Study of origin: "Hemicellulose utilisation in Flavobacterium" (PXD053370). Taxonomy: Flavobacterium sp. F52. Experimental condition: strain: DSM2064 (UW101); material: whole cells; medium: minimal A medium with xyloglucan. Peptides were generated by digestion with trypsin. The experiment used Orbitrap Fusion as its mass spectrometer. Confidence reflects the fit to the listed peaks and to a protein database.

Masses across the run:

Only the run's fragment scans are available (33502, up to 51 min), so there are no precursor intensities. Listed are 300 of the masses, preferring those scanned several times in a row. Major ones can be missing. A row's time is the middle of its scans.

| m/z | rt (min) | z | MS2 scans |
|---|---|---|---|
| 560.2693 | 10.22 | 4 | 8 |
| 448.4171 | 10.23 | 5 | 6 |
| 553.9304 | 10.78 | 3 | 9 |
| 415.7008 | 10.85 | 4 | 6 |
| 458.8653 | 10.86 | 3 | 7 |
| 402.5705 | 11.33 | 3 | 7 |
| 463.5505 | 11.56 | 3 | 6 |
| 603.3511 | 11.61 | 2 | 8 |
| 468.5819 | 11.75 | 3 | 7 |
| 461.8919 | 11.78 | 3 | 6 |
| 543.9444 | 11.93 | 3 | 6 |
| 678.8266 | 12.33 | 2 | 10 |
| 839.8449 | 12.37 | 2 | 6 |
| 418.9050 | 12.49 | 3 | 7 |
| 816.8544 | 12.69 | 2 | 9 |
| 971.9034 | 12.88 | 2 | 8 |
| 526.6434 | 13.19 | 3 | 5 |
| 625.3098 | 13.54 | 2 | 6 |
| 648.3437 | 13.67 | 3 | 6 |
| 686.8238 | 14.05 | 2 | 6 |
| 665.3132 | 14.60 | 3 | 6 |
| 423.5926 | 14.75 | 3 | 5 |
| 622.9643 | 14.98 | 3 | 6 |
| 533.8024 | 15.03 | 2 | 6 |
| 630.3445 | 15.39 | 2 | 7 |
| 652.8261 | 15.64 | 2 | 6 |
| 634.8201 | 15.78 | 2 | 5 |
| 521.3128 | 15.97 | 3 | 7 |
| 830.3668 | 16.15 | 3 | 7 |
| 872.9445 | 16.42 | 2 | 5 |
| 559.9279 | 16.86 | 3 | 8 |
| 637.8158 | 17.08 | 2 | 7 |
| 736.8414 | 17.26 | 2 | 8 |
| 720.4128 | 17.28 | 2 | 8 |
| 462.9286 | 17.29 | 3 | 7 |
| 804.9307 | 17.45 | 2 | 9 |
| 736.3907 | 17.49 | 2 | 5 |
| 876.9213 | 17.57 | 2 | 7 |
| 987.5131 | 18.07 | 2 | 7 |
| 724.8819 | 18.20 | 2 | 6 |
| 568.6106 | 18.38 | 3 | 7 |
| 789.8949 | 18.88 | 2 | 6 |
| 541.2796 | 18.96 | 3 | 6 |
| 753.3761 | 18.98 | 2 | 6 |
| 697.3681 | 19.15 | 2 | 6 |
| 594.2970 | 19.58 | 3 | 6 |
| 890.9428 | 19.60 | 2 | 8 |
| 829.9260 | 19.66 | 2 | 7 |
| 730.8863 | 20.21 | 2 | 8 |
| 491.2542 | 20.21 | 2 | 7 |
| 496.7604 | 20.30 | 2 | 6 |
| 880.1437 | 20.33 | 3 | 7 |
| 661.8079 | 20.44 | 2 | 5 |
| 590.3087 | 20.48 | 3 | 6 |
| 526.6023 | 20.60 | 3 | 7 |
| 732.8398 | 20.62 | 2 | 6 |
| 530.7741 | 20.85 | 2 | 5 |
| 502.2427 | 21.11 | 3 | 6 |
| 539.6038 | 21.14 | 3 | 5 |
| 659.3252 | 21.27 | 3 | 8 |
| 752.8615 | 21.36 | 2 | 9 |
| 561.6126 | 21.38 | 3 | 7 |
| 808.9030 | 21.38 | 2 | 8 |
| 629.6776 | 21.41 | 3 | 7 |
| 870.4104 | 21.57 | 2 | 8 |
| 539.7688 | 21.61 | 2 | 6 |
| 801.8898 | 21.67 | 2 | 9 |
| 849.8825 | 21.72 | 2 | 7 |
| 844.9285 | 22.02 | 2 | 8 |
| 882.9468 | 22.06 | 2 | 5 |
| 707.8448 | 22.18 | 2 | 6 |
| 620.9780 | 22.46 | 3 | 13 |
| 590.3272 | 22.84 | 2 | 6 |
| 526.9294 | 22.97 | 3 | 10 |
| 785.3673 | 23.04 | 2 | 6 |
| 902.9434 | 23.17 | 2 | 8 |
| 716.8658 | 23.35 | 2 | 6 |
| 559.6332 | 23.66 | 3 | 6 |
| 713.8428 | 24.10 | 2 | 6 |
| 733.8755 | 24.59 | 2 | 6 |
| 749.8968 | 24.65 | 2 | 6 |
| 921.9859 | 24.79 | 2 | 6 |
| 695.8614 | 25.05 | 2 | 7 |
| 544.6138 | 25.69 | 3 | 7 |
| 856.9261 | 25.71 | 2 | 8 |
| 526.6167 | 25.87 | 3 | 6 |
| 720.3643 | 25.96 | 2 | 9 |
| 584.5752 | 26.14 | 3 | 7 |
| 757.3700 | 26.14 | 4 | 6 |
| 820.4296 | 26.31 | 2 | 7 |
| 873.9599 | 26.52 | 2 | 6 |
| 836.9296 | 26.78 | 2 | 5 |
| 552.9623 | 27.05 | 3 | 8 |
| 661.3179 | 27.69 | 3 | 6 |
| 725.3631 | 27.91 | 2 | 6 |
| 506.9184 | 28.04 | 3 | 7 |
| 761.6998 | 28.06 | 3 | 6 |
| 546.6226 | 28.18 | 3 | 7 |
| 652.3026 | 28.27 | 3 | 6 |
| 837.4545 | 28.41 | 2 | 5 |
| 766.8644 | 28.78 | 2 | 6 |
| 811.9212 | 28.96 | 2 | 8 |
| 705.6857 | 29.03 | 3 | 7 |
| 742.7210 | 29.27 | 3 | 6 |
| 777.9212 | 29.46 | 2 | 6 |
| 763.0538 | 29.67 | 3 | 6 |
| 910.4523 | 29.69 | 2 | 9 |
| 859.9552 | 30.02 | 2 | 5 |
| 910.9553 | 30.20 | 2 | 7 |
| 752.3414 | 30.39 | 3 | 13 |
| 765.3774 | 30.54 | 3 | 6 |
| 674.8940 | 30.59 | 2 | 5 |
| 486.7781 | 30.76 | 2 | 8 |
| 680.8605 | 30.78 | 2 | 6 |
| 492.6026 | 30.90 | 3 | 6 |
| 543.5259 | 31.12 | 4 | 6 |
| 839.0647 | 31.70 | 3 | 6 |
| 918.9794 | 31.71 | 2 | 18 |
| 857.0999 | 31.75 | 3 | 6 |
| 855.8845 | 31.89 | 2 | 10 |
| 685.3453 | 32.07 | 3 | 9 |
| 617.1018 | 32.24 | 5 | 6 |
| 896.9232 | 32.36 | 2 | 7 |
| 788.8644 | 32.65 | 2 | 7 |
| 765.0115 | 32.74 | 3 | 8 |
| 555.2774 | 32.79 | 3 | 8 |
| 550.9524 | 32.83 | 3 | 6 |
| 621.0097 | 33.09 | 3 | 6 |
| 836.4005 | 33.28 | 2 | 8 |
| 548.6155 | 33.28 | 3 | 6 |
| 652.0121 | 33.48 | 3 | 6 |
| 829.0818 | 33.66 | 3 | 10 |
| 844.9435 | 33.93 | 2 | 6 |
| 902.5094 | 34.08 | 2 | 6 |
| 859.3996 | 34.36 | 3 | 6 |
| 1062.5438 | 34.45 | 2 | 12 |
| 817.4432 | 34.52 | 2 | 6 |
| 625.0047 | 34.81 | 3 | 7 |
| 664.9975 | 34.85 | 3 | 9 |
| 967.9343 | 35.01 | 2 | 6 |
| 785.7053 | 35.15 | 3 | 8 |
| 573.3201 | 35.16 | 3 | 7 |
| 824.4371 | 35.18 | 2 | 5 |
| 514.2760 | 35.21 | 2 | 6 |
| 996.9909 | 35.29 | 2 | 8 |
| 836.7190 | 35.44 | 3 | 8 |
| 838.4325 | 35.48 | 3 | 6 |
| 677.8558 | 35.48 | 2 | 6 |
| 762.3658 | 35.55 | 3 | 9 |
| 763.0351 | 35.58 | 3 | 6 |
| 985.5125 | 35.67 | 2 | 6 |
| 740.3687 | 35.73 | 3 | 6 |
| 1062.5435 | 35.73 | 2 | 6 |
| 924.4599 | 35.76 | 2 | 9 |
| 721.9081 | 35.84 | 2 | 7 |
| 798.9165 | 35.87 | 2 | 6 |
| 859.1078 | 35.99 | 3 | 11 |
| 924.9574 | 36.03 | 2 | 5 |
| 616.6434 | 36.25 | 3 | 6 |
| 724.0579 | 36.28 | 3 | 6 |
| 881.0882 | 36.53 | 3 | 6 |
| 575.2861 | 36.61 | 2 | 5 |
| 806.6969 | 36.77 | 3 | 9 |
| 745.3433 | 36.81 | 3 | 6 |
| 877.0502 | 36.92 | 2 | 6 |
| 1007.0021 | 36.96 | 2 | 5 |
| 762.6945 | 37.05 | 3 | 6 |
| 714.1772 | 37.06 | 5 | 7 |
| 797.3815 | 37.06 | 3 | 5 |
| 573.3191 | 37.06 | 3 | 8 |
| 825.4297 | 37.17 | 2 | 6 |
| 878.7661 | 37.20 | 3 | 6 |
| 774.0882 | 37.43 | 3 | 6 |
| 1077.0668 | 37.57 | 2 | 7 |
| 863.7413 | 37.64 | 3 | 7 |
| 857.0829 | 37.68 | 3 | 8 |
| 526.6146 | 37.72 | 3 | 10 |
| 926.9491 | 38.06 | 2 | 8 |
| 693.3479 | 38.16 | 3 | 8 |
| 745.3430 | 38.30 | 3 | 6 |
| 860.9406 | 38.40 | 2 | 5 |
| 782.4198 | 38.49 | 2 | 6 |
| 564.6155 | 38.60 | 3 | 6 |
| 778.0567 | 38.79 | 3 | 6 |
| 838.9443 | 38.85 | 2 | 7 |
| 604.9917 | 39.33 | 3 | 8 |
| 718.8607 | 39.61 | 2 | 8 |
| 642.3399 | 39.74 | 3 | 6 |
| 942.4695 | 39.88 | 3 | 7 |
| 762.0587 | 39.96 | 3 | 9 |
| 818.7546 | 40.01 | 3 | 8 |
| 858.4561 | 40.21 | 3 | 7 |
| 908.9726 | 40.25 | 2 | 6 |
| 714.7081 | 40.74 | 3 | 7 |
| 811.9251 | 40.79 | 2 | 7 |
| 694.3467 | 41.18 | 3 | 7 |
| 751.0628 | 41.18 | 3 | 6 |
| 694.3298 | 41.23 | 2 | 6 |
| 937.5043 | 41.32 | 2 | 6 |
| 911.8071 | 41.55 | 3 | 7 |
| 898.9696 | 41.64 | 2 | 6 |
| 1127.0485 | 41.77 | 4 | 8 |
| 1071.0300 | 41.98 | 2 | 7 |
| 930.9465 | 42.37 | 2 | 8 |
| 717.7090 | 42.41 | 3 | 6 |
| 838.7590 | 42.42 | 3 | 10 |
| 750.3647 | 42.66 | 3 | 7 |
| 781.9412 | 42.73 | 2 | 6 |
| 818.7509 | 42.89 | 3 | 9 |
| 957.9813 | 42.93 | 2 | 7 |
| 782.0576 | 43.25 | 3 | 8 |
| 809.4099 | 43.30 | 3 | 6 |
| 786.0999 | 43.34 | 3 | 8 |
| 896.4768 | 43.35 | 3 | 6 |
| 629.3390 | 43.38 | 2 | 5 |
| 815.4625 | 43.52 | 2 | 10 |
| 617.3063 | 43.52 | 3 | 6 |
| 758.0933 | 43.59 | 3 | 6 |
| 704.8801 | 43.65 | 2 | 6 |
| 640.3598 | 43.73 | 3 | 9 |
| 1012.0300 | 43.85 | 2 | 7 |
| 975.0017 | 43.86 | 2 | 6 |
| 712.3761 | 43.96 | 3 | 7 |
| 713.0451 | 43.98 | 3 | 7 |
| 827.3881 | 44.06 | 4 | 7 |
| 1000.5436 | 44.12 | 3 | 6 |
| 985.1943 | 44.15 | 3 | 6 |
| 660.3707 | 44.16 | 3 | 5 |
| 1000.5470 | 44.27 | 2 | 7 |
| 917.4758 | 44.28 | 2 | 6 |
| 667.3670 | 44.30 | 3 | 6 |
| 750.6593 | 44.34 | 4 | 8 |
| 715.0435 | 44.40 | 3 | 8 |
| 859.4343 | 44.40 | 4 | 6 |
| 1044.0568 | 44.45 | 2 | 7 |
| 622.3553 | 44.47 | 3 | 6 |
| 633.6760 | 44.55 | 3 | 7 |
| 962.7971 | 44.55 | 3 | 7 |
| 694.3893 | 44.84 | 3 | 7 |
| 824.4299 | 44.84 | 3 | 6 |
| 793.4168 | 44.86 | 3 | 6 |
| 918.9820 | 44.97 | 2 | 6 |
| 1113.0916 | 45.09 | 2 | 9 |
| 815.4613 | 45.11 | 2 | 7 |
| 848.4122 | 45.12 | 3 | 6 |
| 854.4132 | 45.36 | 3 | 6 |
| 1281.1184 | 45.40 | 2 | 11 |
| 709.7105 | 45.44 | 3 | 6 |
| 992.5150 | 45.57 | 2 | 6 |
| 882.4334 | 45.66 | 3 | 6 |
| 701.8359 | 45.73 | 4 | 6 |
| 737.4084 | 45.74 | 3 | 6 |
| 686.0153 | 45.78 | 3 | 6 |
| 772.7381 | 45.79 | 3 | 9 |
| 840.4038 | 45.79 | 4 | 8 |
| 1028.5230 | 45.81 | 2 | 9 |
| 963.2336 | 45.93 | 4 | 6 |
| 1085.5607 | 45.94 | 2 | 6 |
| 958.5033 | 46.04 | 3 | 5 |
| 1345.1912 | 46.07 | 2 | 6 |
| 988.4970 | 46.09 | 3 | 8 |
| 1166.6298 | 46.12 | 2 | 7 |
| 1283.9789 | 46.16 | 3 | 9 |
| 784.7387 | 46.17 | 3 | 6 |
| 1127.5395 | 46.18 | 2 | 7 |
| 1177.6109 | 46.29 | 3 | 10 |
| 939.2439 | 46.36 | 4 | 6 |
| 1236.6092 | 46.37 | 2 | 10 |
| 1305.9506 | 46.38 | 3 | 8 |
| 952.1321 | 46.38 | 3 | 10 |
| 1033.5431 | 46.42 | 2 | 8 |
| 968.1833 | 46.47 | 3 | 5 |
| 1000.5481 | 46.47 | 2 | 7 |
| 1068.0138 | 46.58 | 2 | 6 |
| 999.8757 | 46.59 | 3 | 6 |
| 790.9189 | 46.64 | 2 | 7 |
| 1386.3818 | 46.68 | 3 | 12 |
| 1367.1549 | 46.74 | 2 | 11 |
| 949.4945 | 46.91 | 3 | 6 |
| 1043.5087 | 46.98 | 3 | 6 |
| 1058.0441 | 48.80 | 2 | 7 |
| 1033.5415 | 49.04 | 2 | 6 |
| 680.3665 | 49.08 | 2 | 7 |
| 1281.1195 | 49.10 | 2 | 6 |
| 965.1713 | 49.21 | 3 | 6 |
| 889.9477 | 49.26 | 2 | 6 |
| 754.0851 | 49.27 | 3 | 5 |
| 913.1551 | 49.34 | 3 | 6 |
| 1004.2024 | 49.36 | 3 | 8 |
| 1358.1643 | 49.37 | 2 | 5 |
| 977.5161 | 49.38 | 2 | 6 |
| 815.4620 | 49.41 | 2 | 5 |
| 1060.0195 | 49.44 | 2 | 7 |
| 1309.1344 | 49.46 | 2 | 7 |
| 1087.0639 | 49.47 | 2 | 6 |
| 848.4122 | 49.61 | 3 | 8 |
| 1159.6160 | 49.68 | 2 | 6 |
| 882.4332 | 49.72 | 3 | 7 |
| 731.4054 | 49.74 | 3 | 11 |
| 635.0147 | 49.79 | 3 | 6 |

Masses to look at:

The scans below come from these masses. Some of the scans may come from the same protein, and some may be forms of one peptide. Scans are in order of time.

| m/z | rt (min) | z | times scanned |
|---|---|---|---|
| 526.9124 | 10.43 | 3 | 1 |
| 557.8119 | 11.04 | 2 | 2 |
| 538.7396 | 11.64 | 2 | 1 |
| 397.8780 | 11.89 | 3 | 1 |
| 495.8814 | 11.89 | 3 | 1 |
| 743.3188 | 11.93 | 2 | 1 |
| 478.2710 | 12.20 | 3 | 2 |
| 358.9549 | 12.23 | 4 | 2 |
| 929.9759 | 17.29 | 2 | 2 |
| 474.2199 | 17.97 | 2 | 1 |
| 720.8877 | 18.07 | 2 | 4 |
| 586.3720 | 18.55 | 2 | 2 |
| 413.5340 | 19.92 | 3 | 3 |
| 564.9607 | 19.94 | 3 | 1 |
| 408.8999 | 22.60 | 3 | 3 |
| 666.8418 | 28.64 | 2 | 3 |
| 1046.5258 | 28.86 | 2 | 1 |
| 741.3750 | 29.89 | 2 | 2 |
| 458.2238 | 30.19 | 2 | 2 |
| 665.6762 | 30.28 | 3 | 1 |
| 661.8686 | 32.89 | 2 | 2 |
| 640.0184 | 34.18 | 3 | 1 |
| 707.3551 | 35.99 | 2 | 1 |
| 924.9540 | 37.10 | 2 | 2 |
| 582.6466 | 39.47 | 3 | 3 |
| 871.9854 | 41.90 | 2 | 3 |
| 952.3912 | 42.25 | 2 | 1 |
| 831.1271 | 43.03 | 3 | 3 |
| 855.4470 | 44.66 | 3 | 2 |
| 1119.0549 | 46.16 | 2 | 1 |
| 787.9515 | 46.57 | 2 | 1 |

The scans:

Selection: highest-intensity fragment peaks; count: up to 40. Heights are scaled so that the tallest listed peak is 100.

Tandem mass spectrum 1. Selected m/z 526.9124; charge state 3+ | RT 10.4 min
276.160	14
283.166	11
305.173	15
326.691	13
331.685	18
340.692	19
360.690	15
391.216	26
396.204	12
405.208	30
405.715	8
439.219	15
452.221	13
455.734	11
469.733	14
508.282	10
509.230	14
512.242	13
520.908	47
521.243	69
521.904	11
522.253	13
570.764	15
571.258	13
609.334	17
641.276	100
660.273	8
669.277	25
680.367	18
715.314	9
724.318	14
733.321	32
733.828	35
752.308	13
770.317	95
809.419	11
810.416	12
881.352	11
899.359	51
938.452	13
Peptide candidates: {"LKHETAEEDSYEK": "very strong, 99%"}
Peak labels:
y2 276.160
y3 439.219
y5 641.276
y6 770.317
y7 899.359
y11^2 669.277
y12^2 733.321
b4 508.282
b5 609.334
b5^2 305.173
b6 680.367
b6^2 340.692
b7 809.419
b7^2 405.208
b8 938.452
b8^2 469.733
b10^2 570.764
y4-NH3 509.230
y6-H2O 752.308
y7-H2O 881.352
y11-H2O^2 660.273
y12-H2O^2 724.318
b6-H2O^2 331.685
b7-H2O^2 396.204
prec-H2O^3 520.908
prec-NH3^3 521.243
y12^2 M+1 733.828

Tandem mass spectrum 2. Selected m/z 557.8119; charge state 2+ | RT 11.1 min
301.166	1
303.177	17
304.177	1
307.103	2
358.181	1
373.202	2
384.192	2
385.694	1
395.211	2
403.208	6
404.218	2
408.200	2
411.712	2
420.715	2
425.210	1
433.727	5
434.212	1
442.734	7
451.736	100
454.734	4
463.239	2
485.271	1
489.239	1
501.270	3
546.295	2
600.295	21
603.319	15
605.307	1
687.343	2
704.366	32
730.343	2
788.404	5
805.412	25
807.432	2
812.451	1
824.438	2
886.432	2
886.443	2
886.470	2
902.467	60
Peptide candidates: {"LVPTTGKDQR": "very strong, 99%"}
Peak labels:
y2 303.177
y4 546.295
y5 603.319
y6 704.366
y7 805.412
y7^2 403.208
y8 902.467
y8^2 451.736
y9^2 501.270
b8 812.451
y6-NH3 687.343
y8-H2O^2 442.734
internal PTTGK 485.271
internal PTTGKD 600.295

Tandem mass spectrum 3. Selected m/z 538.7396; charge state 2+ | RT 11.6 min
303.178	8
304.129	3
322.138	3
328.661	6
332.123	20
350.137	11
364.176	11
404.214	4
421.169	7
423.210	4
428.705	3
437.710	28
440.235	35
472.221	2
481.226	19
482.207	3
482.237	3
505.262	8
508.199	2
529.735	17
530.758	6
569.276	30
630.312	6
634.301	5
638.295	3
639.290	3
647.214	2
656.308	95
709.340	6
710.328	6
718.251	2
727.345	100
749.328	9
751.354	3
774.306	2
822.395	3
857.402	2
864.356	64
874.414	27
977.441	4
Peptide candidates: {"DSFASEHGAR": "very strong, 99%"}
Source protein: a variant or close relative of ATP synthase gamma chain (atpG, A0A2N9P8I0, Flavobacterium columnare)
Peak labels:
y3 303.178
y4 440.235
y5 569.276
y6 656.308
y6^2 328.661
y7 727.345
y7^2 364.176
y8 874.414
y8^2 437.710
y9^2 481.226
b3 350.137
b4 421.169
b5 508.199
b7 774.306
y4-NH3 423.210
y6-H2O 638.295
y7-H2O 709.340
y8-H2O^2 428.705
y9-H2O^2 472.221
b3-H2O 332.123
a3 322.138
prec-H2O^2 529.735

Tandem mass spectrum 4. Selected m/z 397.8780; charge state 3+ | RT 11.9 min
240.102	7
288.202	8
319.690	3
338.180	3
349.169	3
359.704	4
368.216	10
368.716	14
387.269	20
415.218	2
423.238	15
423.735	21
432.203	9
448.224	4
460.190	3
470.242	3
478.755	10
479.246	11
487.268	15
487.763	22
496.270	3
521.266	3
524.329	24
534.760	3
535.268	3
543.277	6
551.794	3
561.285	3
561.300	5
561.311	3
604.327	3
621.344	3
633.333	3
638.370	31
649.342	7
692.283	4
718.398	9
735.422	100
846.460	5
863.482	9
Peptide candidates: {"AEQQPNHVLR": "very strong, 99%"}
Source protein: Aspartate kinase (SAMN02927916_0438, A0ABY0L842, Flavobacterium anhuiense)
Peak labels:
y2 288.202
y3 387.269
y4 524.329
y5 638.370
y5^2 319.690
y6 735.422
y6^2 368.216
y7 863.482
y8^2 496.270
y5-NH3 621.344
y6-NH3 718.398
y6-NH3^2 359.704
y7-NH3 846.460
y7-NH3^2 423.735
y8-NH3^2 487.763
y9-H2O^2 551.794
internal PNHVL 561.311

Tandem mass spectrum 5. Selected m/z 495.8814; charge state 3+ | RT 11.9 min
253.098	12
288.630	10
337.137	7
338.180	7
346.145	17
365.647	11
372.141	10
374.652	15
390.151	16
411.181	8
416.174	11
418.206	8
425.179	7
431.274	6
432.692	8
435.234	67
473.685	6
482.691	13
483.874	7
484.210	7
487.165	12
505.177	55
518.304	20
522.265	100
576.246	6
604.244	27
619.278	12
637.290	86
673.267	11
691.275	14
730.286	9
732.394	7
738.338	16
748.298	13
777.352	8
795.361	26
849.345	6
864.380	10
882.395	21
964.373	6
Peptide candidates: {"DHHDVSGTDSPYR": "very strong, 99%"}
Source protein: Urocanate hydratase (hutU, A0AAC9GGV1, Flavobacterium anhuiense)
Peak labels:
y2 338.180
y3 435.234
y4 522.265
y5 637.290
y6 738.338
y7 795.361
y8 882.395
b3 390.151
b4 505.177
b5 604.244
b6 691.275
b6^2 346.145
b7 748.298
b7^2 374.652
b8 849.345
b8^2 425.179
b9 964.373
b9^2 482.691
y3-NH3 418.206
y5-H2O 619.278
y7-H2O 777.352
y8-H2O 864.380
y8-H2O^2 432.692
b3-H2O 372.141
b4-H2O 487.165
b6-H2O 673.267
b6-H2O^2 337.137
b7-H2O 730.286
b7-H2O^2 365.647
b8-H2O^2 416.174
b9-H2O^2 473.685
a5 576.246

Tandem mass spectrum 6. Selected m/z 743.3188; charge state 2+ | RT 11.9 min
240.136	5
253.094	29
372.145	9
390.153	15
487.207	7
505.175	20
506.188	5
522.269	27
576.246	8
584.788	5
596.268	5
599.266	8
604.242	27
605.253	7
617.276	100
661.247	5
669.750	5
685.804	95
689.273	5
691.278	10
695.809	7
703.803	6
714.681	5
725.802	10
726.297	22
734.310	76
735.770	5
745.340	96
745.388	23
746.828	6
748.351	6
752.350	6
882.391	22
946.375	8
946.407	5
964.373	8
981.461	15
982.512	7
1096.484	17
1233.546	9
The same neutral mass as scan 5, in a different charge state and at about the same time. The peaks in common include scan 5's b3, b4, b5, b6, b9, y4 and y8.
Peptide candidates: {"DHHDVSGTDSPYR": "very strong, 99%"}
Source protein: Urocanate hydratase (hutU, A0AAC9GGV1, Flavobacterium anhuiense)
Peak labels:
y4 522.269
y8 882.391
y9 981.461
y10 1096.484
y11 1233.546
y11^2 617.276
y12^2 685.804
b2 253.094
b3 390.153
b4 505.175
b5 604.242
b6 691.278
b9 964.373
b3-H2O 372.145
b9-H2O 946.375
prec-H2O^2 734.310

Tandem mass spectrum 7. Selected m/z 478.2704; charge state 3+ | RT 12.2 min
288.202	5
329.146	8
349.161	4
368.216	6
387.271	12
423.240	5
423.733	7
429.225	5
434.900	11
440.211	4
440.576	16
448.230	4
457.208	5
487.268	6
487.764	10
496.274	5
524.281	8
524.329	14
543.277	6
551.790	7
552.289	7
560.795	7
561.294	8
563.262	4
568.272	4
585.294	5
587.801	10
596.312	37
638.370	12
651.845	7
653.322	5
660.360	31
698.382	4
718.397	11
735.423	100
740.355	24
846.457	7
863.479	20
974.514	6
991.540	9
Compared with scan 4, the neutral mass is about 241.18 Da heavier. The peaks in common include scan 4's y2, y3, y4, y5, y6, y6^2, y7 and y8^2.
Peptide candidates: {"IKAEQQPNHVLR": "very strong, 99%"}
Source protein: Aspartate kinase (SAMN02927916_0438, A0ABY0L842, Flavobacterium anhuiense)
Peak labels:
y2 288.202
y3 387.271
y4 524.329
y5 638.370
y6 735.423
y6^2 368.216
y7 863.479
y8 991.540
y8^2 496.274
y9^2 560.795
y10^2 596.312
y11^2 660.360
y11^3 440.576
b6 698.382
y6-NH3 718.397
y7-NH3 846.457
y7-NH3^2 423.733
y8-NH3 974.514
y8-NH3^2 487.764
y9-H2O^2 551.790
y10-NH3^2 587.801
y11-NH3^2 651.845
internal AEQ 329.146
internal PNH 349.161
internal PNHV 448.230
y9-H2O^2 M+1 552.289
y9^2 M+1 561.294

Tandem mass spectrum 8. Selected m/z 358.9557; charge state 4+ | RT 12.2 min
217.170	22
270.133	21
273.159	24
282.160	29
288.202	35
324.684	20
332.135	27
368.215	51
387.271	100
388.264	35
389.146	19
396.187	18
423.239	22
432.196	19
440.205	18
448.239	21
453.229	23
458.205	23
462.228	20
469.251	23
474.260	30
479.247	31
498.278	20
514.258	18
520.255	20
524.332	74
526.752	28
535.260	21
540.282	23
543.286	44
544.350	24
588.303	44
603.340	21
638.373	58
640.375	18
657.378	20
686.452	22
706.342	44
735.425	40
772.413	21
Same neutral mass as scan 7, at another charge and at about the same time. Recurring here: that scan's y2, y3, y4, y5, y6 and y6^2.
Peptide candidates: {"IKAEQQPNHVLR": "strong, 90%"}
Source protein: Aspartate kinase (SAMN02927916_0438, A0ABY0L842, Flavobacterium anhuiense)
Peak labels:
y2 288.202
y3 387.271
y4 524.332
y5 638.373
y6 735.425
y6^2 368.215

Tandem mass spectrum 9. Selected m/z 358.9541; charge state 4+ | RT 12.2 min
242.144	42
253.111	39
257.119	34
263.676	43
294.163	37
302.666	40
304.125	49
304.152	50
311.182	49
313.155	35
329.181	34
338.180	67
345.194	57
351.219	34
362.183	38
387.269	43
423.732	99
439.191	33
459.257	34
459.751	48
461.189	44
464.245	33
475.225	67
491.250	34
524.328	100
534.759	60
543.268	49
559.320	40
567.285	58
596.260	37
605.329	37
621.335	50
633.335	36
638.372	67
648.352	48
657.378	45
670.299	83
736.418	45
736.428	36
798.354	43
Same neutral mass as scan 7, in a different charge state and at about the same time. The peaks in common include scan 7's y3, y4 and y5.
Peptide candidates: {"IKAEQQPNHVLR": "strong, 90%"}
Source protein: Aspartate kinase (SAMN02927916_0438, A0ABY0L842, Flavobacterium anhuiense)
Peak labels:
y3 387.269
y4 524.328
y5 638.372
y5-NH3 621.335
y5-NH3^2 311.182
y7-NH3^2 423.732
internal KAE 329.181

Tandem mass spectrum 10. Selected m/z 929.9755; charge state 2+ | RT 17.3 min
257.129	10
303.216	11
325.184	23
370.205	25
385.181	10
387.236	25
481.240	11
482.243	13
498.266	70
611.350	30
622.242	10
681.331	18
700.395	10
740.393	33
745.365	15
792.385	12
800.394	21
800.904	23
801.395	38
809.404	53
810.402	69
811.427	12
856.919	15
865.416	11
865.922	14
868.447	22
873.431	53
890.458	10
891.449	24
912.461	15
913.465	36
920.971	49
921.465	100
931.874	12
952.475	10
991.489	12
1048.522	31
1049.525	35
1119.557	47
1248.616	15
Peptide candidates: {"LQQQIEAGTSEEEIRK": "very strong, 99%"}
Peak labels:
y2 303.216
y7 890.458
y8 991.489
y9 1048.522
y10 1119.557
y11 1248.616
y13^2 745.365
y14^2 809.404
y15^2 873.431
b3 370.205
b4 498.266
b5 611.350
b6 740.393
b7 811.427
b8 868.447
b15^2 856.919
y14-H2O^2 800.394
y14-NH3^2 800.904
b4-NH3 481.240
b9-NH3 952.475
prec-H2O^2 920.971
prec-NH3^2 921.465
internal QQQ 385.181
y9 M+1 1049.525

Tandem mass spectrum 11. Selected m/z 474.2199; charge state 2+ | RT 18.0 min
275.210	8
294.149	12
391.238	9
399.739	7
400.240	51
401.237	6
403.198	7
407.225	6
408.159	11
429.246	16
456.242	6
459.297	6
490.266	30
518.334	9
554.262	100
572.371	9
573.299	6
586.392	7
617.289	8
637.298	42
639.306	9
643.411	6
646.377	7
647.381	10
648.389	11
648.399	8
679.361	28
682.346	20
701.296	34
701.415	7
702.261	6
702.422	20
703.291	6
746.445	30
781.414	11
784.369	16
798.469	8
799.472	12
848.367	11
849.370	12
Peptide candidates: {"VFM(+15.99)PYM(+15.99)K": "very strong, 99%"}
Peak labels:
y2 294.149
y4 554.262
y5 701.296
y6 848.367
y4-CH4SO 490.266
y5-CH4SO 637.298
y6-CH4SO 784.369
internal M(+15.99)PY 408.159

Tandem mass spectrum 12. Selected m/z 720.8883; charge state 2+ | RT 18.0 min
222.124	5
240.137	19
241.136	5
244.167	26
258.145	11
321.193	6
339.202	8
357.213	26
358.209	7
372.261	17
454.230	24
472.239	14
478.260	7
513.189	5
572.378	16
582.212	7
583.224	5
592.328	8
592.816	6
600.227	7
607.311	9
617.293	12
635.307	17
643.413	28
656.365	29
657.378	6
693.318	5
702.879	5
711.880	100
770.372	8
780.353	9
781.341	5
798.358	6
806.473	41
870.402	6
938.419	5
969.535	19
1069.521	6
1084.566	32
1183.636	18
Peptide candidates: {"EKVDYYASIKPK": "very strong, 99%"}
Peak labels:
y2 244.167
y3 372.261
y5 572.378
y6 643.413
y7 806.473
y8 969.535
y9 1084.566
y10 1183.636
y10^2 592.328
y11^2 656.365
b2 258.145
b3 357.213
b4 472.239
b5 635.307
b6 798.358
b9 1069.521
b2-H2O 240.137
b3-H2O 339.202
b4-H2O 454.230
b5-H2O 617.293
b6-H2O 780.353
b6-NH3 781.341
b8-H2O 938.419
a5 607.311
a6 770.372
prec-H2O^2 711.880

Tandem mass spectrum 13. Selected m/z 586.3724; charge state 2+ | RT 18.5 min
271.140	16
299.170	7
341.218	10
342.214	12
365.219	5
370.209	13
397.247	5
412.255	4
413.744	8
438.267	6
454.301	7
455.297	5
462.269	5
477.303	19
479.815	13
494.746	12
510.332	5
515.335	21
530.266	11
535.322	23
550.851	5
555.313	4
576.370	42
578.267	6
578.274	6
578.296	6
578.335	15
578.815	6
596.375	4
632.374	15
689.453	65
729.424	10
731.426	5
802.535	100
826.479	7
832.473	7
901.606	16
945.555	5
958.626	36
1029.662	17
Peptide candidates: {"AAAGVIIVTTKK": "very strong, 99%"}
Peak labels:
y4 477.303
y5 576.370
y6 689.453
y7 802.535
y8 901.606
y9 958.626
y9^2 479.815
y10 1029.662
y10^2 515.335
y11^2 550.851
b4 271.140
b5 370.209
b7 596.375
a5 342.214
internal AAGV 299.170
internal AGVI 341.218

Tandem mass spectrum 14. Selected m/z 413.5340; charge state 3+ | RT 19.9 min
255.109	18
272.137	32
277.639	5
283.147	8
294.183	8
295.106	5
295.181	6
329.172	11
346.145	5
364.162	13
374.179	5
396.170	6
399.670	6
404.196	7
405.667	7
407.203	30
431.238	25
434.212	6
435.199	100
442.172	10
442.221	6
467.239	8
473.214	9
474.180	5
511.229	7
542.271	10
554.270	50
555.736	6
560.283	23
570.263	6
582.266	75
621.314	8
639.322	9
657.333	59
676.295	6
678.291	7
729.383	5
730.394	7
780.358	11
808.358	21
Peptide candidates: {"DRYFPEHFK": "very strong, 99%"}
Peak labels:
y2 294.183
y3 431.238
y4 560.283
y5 657.333
y5^2 329.172
b2 272.137
b3 435.199
b4 582.266
b6 808.358
b7^2 473.214
y4-H2O 542.271
y5-H2O 639.322
b2-NH3 255.109
b6-NH3^2 396.170
a3 407.203
a4 554.270
internal PEH 364.162
internal RYF 467.239
internal FPEH 511.229

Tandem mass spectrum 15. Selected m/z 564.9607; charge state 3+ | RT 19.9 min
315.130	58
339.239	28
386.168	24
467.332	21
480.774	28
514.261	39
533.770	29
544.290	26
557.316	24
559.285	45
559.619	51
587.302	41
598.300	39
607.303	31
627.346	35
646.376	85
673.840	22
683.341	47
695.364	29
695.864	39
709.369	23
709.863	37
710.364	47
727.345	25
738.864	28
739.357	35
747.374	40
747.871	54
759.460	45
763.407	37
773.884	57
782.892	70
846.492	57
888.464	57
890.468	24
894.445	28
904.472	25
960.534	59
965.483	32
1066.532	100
Peptide candidates: {"KAQDAITAMRPYAEK": "very strong, 99%"}
Source protein: ATP synthase gamma chain (atpG, A0A2N9P8I0, Flavobacterium columnare)
Peak labels:
y5 607.303
y6 763.407
y7 894.445
y8 965.483
y9 1066.532
y9^2 533.770
y12^2 683.341
y13^2 747.374
y14^2 782.892
b5 514.261
b6 627.346
b12^2 673.840
b13^2 709.369
b14^2 773.884
y13-NH3^2 738.864
prec-NH3^3 559.285
internal AQD 315.130
internal AQDA 386.168
prec-NH3^3 M+1 559.619
y13^2 M+1 747.871

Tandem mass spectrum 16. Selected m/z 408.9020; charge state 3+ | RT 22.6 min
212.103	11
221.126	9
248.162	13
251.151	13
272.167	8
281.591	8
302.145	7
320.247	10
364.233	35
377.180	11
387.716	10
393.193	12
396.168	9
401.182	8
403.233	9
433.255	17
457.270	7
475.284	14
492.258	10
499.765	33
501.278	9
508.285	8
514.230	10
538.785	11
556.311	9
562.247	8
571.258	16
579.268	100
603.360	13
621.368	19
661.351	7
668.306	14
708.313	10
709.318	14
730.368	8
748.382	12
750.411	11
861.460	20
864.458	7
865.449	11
Peptide candidates: {"LLHLSGENITK": "very strong, 99%"}
Source protein: Aspartate kinase (SAMN02927916_0438, A0ABY0L842, Flavobacterium anhuiense)
Peak labels:
y2 248.162
y4 475.284
y6 661.351
y7 748.382
y8 861.460
y9^2 499.765
y10^2 556.311
b3 364.233
b6 621.368
b7 750.411
b8 864.458
y4-H2O 457.270
y7-H2O 730.368
b6-H2O 603.360
prec-NH3^3 403.233

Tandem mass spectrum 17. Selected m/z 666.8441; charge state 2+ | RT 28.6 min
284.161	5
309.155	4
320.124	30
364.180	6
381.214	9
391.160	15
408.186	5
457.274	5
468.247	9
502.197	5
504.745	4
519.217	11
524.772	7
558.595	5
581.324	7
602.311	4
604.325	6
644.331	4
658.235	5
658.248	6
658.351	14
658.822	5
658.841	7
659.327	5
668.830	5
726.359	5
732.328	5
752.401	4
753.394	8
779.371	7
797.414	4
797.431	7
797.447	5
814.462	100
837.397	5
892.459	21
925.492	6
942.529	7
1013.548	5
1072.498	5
Peptide candidates: {"FGDAQPLEQLSK": "strong, 90%"}
Source protein: Aspartate kinase (SAMN02927916_0438, A0ABY0L842, Flavobacterium anhuiense)
Peak labels:
y5 604.325
y7 814.462
y8 942.529
y9 1013.548
b3 320.124
b4 391.160
b5 519.217
y4-H2O 457.274
y7-NH3 797.447
y8-NH3 925.492
b5-NH3 502.197
internal PLEQL 581.324

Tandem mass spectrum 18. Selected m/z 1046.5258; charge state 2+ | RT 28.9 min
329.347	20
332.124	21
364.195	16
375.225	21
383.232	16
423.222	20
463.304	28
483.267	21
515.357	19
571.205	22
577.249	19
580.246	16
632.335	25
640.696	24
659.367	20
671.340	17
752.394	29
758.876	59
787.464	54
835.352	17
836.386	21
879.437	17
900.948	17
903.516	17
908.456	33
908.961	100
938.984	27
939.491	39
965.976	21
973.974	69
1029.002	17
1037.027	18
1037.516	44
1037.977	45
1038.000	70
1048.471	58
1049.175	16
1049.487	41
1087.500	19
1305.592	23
Peptide candidates: {"YIGELSGDLQNDKGNLEVK": "strong, 90%"}
Source protein: Aspartate kinase (SAMN02927916_0438, A0ABY0L842, Flavobacterium anhuiense)
Peak labels:
y3 375.225
y6 659.367
y7 787.464
y14^2 758.876
y17^2 908.456
b12 1305.592
prec-H2O^2 1037.516
prec-NH3^2 1038.000

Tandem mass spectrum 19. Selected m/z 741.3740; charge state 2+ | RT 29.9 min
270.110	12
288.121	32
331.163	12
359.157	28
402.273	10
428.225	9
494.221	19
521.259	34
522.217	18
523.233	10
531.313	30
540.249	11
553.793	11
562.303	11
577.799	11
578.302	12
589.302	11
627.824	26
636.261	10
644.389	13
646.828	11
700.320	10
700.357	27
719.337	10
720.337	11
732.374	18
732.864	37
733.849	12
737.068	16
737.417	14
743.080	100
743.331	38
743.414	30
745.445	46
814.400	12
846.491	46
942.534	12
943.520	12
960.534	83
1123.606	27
Peptide candidates: {"ATDAYNTTIEAIAK": "very strong, 99%"}
Peak labels:
y4 402.273
y5 531.313
y6 644.389
y7 745.445
y8 846.491
y9 960.534
y10 1123.606
y10^2 562.303
b3 288.121
b4 359.157
b5 522.217
b6 636.261
y9-H2O 942.534
y9-NH3 943.520
y10-NH3^2 553.793
y11-NH3^2 589.302
y12-NH3^2 646.828
b3-H2O 270.110
a4 331.163
a5 494.221
prec-H2O^2 732.374
prec-NH3^2 732.864

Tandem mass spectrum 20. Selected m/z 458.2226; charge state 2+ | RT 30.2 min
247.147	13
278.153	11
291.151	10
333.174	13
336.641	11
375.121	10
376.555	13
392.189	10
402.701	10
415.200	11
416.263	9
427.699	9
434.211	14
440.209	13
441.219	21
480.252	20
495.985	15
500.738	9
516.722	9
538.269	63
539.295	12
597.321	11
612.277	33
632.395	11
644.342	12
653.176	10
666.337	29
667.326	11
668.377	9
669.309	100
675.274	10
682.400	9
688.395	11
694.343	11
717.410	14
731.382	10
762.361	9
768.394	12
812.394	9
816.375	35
Peptide candidates: {"VFMPYMK": "strong, 90%"}
Peak labels:
y2 278.153
y3 441.219
y4 538.269
y5 669.309
y6 816.375
b2 247.147

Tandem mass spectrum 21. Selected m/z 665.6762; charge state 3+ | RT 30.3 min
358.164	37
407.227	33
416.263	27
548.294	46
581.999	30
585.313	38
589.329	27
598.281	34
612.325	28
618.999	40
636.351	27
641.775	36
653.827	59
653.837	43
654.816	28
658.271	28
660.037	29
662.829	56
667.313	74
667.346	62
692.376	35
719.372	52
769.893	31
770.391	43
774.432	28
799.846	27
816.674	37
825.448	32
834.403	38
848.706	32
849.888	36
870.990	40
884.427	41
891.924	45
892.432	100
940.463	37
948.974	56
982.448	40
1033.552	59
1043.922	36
Peptide candidates: {"VLDETLQTLNSDYEAKR": "strong, 90%"}
Source protein: GH3 auxin-responsive promoter (NU08_4068, A0A444VTJ4, Flavobacterium anhuiense)
Peak labels:
y8 982.448
y11^2 662.829
y12^2 719.372
y13^2 769.893
y14^2 834.403
y15^2 891.924
y11-H2O^2 653.827
y13^2 M+1 770.391

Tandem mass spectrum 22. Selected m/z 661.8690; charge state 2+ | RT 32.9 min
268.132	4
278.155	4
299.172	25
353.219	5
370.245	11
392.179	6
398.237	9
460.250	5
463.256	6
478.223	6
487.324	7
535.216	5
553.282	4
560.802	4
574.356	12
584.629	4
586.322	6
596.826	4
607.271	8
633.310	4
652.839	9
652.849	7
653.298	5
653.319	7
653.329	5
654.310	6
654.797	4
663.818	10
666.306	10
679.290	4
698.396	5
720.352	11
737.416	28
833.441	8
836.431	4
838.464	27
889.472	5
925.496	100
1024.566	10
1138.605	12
Peptide candidates: {"LANVSTYSNLLK": "very strong, 99%"}
Peak labels:
y4 487.324
y5 574.356
y6 737.416
y7 838.464
y8 925.496
y8^2 463.256
y9 1024.566
y10 1138.605
b3 299.172
b4 398.237
b6 586.322
b8 836.431
y10-H2O^2 560.802
a4 370.245

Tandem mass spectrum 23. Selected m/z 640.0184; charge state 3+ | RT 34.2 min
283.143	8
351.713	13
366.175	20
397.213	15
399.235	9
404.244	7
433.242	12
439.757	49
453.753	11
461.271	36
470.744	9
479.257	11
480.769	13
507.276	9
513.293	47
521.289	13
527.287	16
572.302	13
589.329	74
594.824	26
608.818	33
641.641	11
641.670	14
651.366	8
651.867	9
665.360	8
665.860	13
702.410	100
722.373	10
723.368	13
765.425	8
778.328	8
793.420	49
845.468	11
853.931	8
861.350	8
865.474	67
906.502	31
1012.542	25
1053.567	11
Peptide candidates: {"VEHIKDAIFYLQGSGIK": "very strong, 99%"}
Source protein: 23S rRNA (Guanosine2251-2'-O)-methyltransferase (SAMN02927916_3561, A0ABY0M3J7, Flavobacterium anhuiense)
Peak labels:
y4 404.244
y5 461.271
y6 589.329
y7 702.410
y7^2 351.713
y8 865.474
y8^2 433.242
y9 1012.542
y15^2 845.468
b3 366.175
b4 479.257
b6 722.373
b7 793.420
b7^2 397.213
b8 906.502
b8^2 453.753
b9 1053.567
b9^2 527.287
b10^2 608.818
b11^2 665.360
y6-NH3 572.302
a7 765.425
b11^2 M+1 665.860

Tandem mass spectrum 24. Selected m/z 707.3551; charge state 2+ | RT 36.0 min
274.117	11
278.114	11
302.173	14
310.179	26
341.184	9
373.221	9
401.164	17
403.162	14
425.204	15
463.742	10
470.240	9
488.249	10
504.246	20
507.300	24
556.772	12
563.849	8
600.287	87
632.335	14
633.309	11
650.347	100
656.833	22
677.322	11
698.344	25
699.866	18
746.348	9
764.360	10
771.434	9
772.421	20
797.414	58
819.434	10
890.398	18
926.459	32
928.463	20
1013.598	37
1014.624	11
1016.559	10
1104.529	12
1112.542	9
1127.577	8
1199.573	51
Peptide candidates: {"LWSTENPYLYK": "strong, 90%"}
Peak labels:
y2 310.179
y6 797.414
y7 926.459
y7^2 463.742
b4 488.249
b9 1104.529
b4-H2O 470.240
prec-H2O^2 698.344

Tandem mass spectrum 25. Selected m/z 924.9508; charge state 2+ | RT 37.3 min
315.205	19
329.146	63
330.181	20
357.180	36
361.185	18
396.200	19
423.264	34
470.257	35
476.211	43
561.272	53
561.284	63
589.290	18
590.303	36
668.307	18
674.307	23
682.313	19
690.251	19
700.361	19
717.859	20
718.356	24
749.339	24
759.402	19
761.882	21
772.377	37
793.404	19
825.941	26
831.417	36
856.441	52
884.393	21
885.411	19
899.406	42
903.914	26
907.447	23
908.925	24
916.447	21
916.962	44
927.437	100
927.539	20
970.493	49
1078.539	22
Peptide candidates: {"ENILFGNETLNNDDLK": "weak, 60%"}
Peak labels:
y7 831.417
b3 357.180
b4 470.257
prec-NH3^2 916.447

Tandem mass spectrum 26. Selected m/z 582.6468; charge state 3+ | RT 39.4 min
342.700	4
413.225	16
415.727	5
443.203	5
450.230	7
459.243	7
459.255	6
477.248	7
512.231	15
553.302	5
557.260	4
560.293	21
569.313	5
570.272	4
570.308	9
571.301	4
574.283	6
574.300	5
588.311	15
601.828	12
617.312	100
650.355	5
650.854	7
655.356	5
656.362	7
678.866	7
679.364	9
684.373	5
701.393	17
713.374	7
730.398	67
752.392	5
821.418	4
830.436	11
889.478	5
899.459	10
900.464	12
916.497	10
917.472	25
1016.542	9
Peptide candidates: {"KNFPTLESVLGFTHR": "very strong, 99%"}
Peak labels:
y3 413.225
y4 560.293
y5 617.312
y6 730.398
y8 916.497
y12^2 678.866
y13^2 752.392
b5 588.311
b6 701.393
b7 830.436
b7^2 415.727
b8 917.472
b8^2 459.243
b9 1016.542
y6-NH3 713.374
y10-NH3^2 571.301
b5-H2O 570.308
b6-NH3 684.373
b8-H2O 899.459
b8-H2O^2 450.230
a8 889.478
internal GFTH 443.203
y12^2 M+1 679.364

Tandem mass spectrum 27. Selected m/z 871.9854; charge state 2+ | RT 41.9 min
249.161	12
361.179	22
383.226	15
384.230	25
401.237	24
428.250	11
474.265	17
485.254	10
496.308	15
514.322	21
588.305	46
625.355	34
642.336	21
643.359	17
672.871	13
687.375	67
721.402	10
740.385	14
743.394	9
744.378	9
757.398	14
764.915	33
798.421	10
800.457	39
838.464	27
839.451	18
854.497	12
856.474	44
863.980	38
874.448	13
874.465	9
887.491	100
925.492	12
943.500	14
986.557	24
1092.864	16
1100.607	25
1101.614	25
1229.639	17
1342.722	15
Peptide candidates: {"TLSVLENVSLVNLEGR": "very strong, 99%"}
Source protein: Aspartate kinase (SAMN02927916_0438, A0ABY0L842, Flavobacterium anhuiense)
Peak labels:
y3 361.179
y4 474.265
y5 588.305
y6 687.375
y7 800.457
y8 887.491
y9 986.557
y10 1100.607
y11 1229.639
y12 1342.722
y13^2 721.402
y14^2 764.915
b4 401.237
b5 514.322
b6 643.359
b7 757.398
b8 856.474
b9 943.500
b4-H2O 383.226
b5-H2O 496.308
b6-H2O 625.355
b7-NH3 740.385
b8-H2O 838.464
b8-NH3 839.451
b9-H2O 925.492
y10 M+1 1101.614

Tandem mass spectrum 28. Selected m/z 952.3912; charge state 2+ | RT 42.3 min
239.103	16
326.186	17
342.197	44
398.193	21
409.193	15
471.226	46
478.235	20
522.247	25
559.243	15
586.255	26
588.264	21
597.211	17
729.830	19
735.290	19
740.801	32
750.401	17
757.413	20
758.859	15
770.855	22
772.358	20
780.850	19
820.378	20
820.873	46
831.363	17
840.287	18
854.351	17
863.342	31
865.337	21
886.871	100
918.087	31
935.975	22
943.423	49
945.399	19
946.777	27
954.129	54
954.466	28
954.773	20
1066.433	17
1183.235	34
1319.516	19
Peptide candidates: {"MPLEDYDWAMNEMMK": "strong, 90%"}
Source protein: Metal dependent phosphohydrolase (NU08_0153, A0A444W4S9, Flavobacterium anhuiense)
Peak labels:
y3 409.193
y7 854.351
y14^2 886.871
b4 471.226
b5 586.255

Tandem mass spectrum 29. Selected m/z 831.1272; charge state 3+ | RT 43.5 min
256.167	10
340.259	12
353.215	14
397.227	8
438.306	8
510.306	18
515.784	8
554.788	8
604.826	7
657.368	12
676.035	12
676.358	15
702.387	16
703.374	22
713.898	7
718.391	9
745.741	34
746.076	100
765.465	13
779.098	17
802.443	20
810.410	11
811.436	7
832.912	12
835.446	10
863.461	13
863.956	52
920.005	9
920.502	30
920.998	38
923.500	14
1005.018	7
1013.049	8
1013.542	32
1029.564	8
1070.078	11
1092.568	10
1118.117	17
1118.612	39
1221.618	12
Peptide candidates: no peptide assigned

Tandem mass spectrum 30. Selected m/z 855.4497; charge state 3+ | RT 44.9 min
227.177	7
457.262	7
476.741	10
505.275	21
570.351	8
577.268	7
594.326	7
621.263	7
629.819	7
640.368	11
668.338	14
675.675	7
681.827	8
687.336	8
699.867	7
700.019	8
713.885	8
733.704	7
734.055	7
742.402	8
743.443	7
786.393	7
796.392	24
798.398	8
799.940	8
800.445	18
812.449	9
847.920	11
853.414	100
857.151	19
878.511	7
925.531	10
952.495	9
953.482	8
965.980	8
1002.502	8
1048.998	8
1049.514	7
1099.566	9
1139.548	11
Peptide candidates: {"LTELLQNLSATLEGEVGGAYTTQR": "strong, 90%"}
Source protein: a variant or close relative of ATP synthase gamma chain (atpG, A0A2N9P8I0, Flavobacterium columnare)
Peak labels:
y4 505.275
y5 668.338
y7 796.392
y8 853.414
y9 952.495
y9^2 476.741
b4 457.262
b5 570.351
b7 812.449
b8 925.531
y13-H2O^2 681.827
internal LL 227.177

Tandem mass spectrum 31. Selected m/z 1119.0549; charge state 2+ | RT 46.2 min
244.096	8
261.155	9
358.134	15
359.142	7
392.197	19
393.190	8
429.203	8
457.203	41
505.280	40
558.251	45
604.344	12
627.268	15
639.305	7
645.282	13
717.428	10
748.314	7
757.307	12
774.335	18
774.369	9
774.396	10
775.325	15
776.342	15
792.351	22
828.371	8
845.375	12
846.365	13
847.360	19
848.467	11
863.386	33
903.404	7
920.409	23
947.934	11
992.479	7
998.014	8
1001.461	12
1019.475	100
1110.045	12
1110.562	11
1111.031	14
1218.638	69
Peptide candidates: {"NENVTSFAGVPSWMLVLMNK": "very strong, 99%"}
Source protein: GH3 auxin-responsive promoter (NU08_4068, A0A444VTJ4, Flavobacterium anhuiense)
Peak labels:
y2 261.155
y3 392.197
y4 505.280
y5 604.344
y6 717.428
y7 848.467
y10 1218.638
b2 244.096
b3 358.134
b4 457.203
b5 558.251
b6 645.282
b7 792.351
b8 863.386
b9 920.409
b10 1019.475
b6-H2O 627.268
b7-H2O 774.335
b7-NH3 775.325
b8-H2O 845.375
b8-NH3 846.365
b10-H2O 1001.461
prec-H2O^2 1110.045

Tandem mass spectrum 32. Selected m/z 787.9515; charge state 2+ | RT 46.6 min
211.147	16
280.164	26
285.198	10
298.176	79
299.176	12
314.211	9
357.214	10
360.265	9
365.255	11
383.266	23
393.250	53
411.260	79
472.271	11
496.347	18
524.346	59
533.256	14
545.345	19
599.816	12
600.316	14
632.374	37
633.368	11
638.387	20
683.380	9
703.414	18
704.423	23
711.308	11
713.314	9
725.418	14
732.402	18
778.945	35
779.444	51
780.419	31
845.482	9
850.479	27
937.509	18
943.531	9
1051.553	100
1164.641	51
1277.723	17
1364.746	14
Peptide candidates: {"PLSIINSFASWVLK": "very strong, 99%"}
Source protein: GH3 auxin-responsive promoter (NU08_4068, A0A444VTJ4, Flavobacterium anhuiense)
Peak labels:
y4 545.345
y5 632.374
y6 703.414
y7 850.479
y8 937.509
y9 1051.553
y10 1164.641
y11 1277.723
y12 1364.746
b2 211.147
b3 298.176
b4 411.260
b5 524.346
b6 638.387
b7 725.418
b9 943.531
b3-H2O 280.164
b4-H2O 393.250
a4 383.266
a5 496.347
prec-H2O^2 778.945
prec-NH3^2 779.444

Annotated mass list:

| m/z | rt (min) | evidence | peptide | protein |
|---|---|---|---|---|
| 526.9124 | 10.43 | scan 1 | LKHETAEEDSYEK | - |
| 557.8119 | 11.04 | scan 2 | LVPTTGKDQR | - |
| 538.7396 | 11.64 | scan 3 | DSFASEHGAR | a variant or close relative of atpG |
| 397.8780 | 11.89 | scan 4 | AEQQPNHVLR | Aspartate kinase (A0ABY0L842) |
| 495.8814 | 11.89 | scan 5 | DHHDVSGTDSPYR | hutU |
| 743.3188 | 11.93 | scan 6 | DHHDVSGTDSPYR | hutU |
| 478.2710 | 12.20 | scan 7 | IKAEQQPNHVLR | Aspartate kinase (A0ABY0L842) |
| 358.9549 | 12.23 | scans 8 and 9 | IKAEQQPNHVLR | Aspartate kinase (A0ABY0L842) |
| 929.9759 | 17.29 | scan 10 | LQQQIEAGTSEEEIRK | - |
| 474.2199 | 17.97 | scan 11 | VFM(+15.99)PYM(+15.99)K | - |
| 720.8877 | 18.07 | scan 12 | EKVDYYASIKPK | - |
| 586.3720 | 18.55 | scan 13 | AAAGVIIVTTKK | - |
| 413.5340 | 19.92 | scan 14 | DRYFPEHFK | - |
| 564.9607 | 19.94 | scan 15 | KAQDAITAMRPYAEK | atpG |
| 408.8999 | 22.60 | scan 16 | LLHLSGENITK | Aspartate kinase (A0ABY0L842) |
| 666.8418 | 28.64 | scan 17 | FGDAQPLEQLSK | Aspartate kinase (A0ABY0L842) |
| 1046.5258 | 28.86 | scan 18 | YIGELSGDLQNDKGNLEVK | Aspartate kinase (A0ABY0L842) |
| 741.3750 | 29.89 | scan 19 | ATDAYNTTIEAIAK | - |
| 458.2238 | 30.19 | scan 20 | VFMPYMK | - |
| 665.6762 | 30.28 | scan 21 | VLDETLQTLNSDYEAKR | GH3 auxin-responsive promoter (A0A444VTJ4) |
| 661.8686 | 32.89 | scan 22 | LANVSTYSNLLK | - |
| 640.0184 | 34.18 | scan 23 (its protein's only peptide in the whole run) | VEHIKDAIFYLQGSGIK | 23S rRNA (Guanosine2251-2'-O)-methyltransferase (A0ABY0M3J7) (rests on one peptide) |
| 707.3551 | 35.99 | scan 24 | LWSTENPYLYK | - |
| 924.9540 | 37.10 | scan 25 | ENILFGNETLNNDDLK (uncertain) | - |
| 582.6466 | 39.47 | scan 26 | KNFPTLESVLGFTHR | - |
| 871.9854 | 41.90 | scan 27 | TLSVLENVSLVNLEGR | Aspartate kinase (A0ABY0L842) |
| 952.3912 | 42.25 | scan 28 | MPLEDYDWAMNEMMK | Metal dependent phosphohydrolase (A0A444W4S9) |
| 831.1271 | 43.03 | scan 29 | unknown | - |
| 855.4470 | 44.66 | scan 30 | LTELLQNLSATLEGEVGGAYTTQR | a variant or close relative of atpG |
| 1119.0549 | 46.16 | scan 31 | NENVTSFAGVPSWMLVLMNK | GH3 auxin-responsive promoter (A0A444VTJ4) |
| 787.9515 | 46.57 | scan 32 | PLSIINSFASWVLK | GH3 auxin-responsive promoter (A0A444VTJ4) |

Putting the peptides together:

- Scans 3, 15 and 30: 3 peptides of ATP synthase gamma chain (atpG, A0A2N9P8I0, Flavobacterium columnare) or of its close relatives.
- Scans 4, 7, 8, 9, 16, 17, 18 and 27: 6 peptides of Aspartate kinase (SAMN02927916_0438, A0ABY0L842, Flavobacterium anhuiense). These scans cover residues 147-158, 295-310, 604-614 and 715-745 of its 804 residues.
- Scans 21, 31 and 32: 3 peptides of GH3 auxin-responsive promoter (NU08_4068, A0A444VTJ4, Flavobacterium anhuiense). These scans cover residues 2-15, 209-228 and 435-451 of its 503 residues.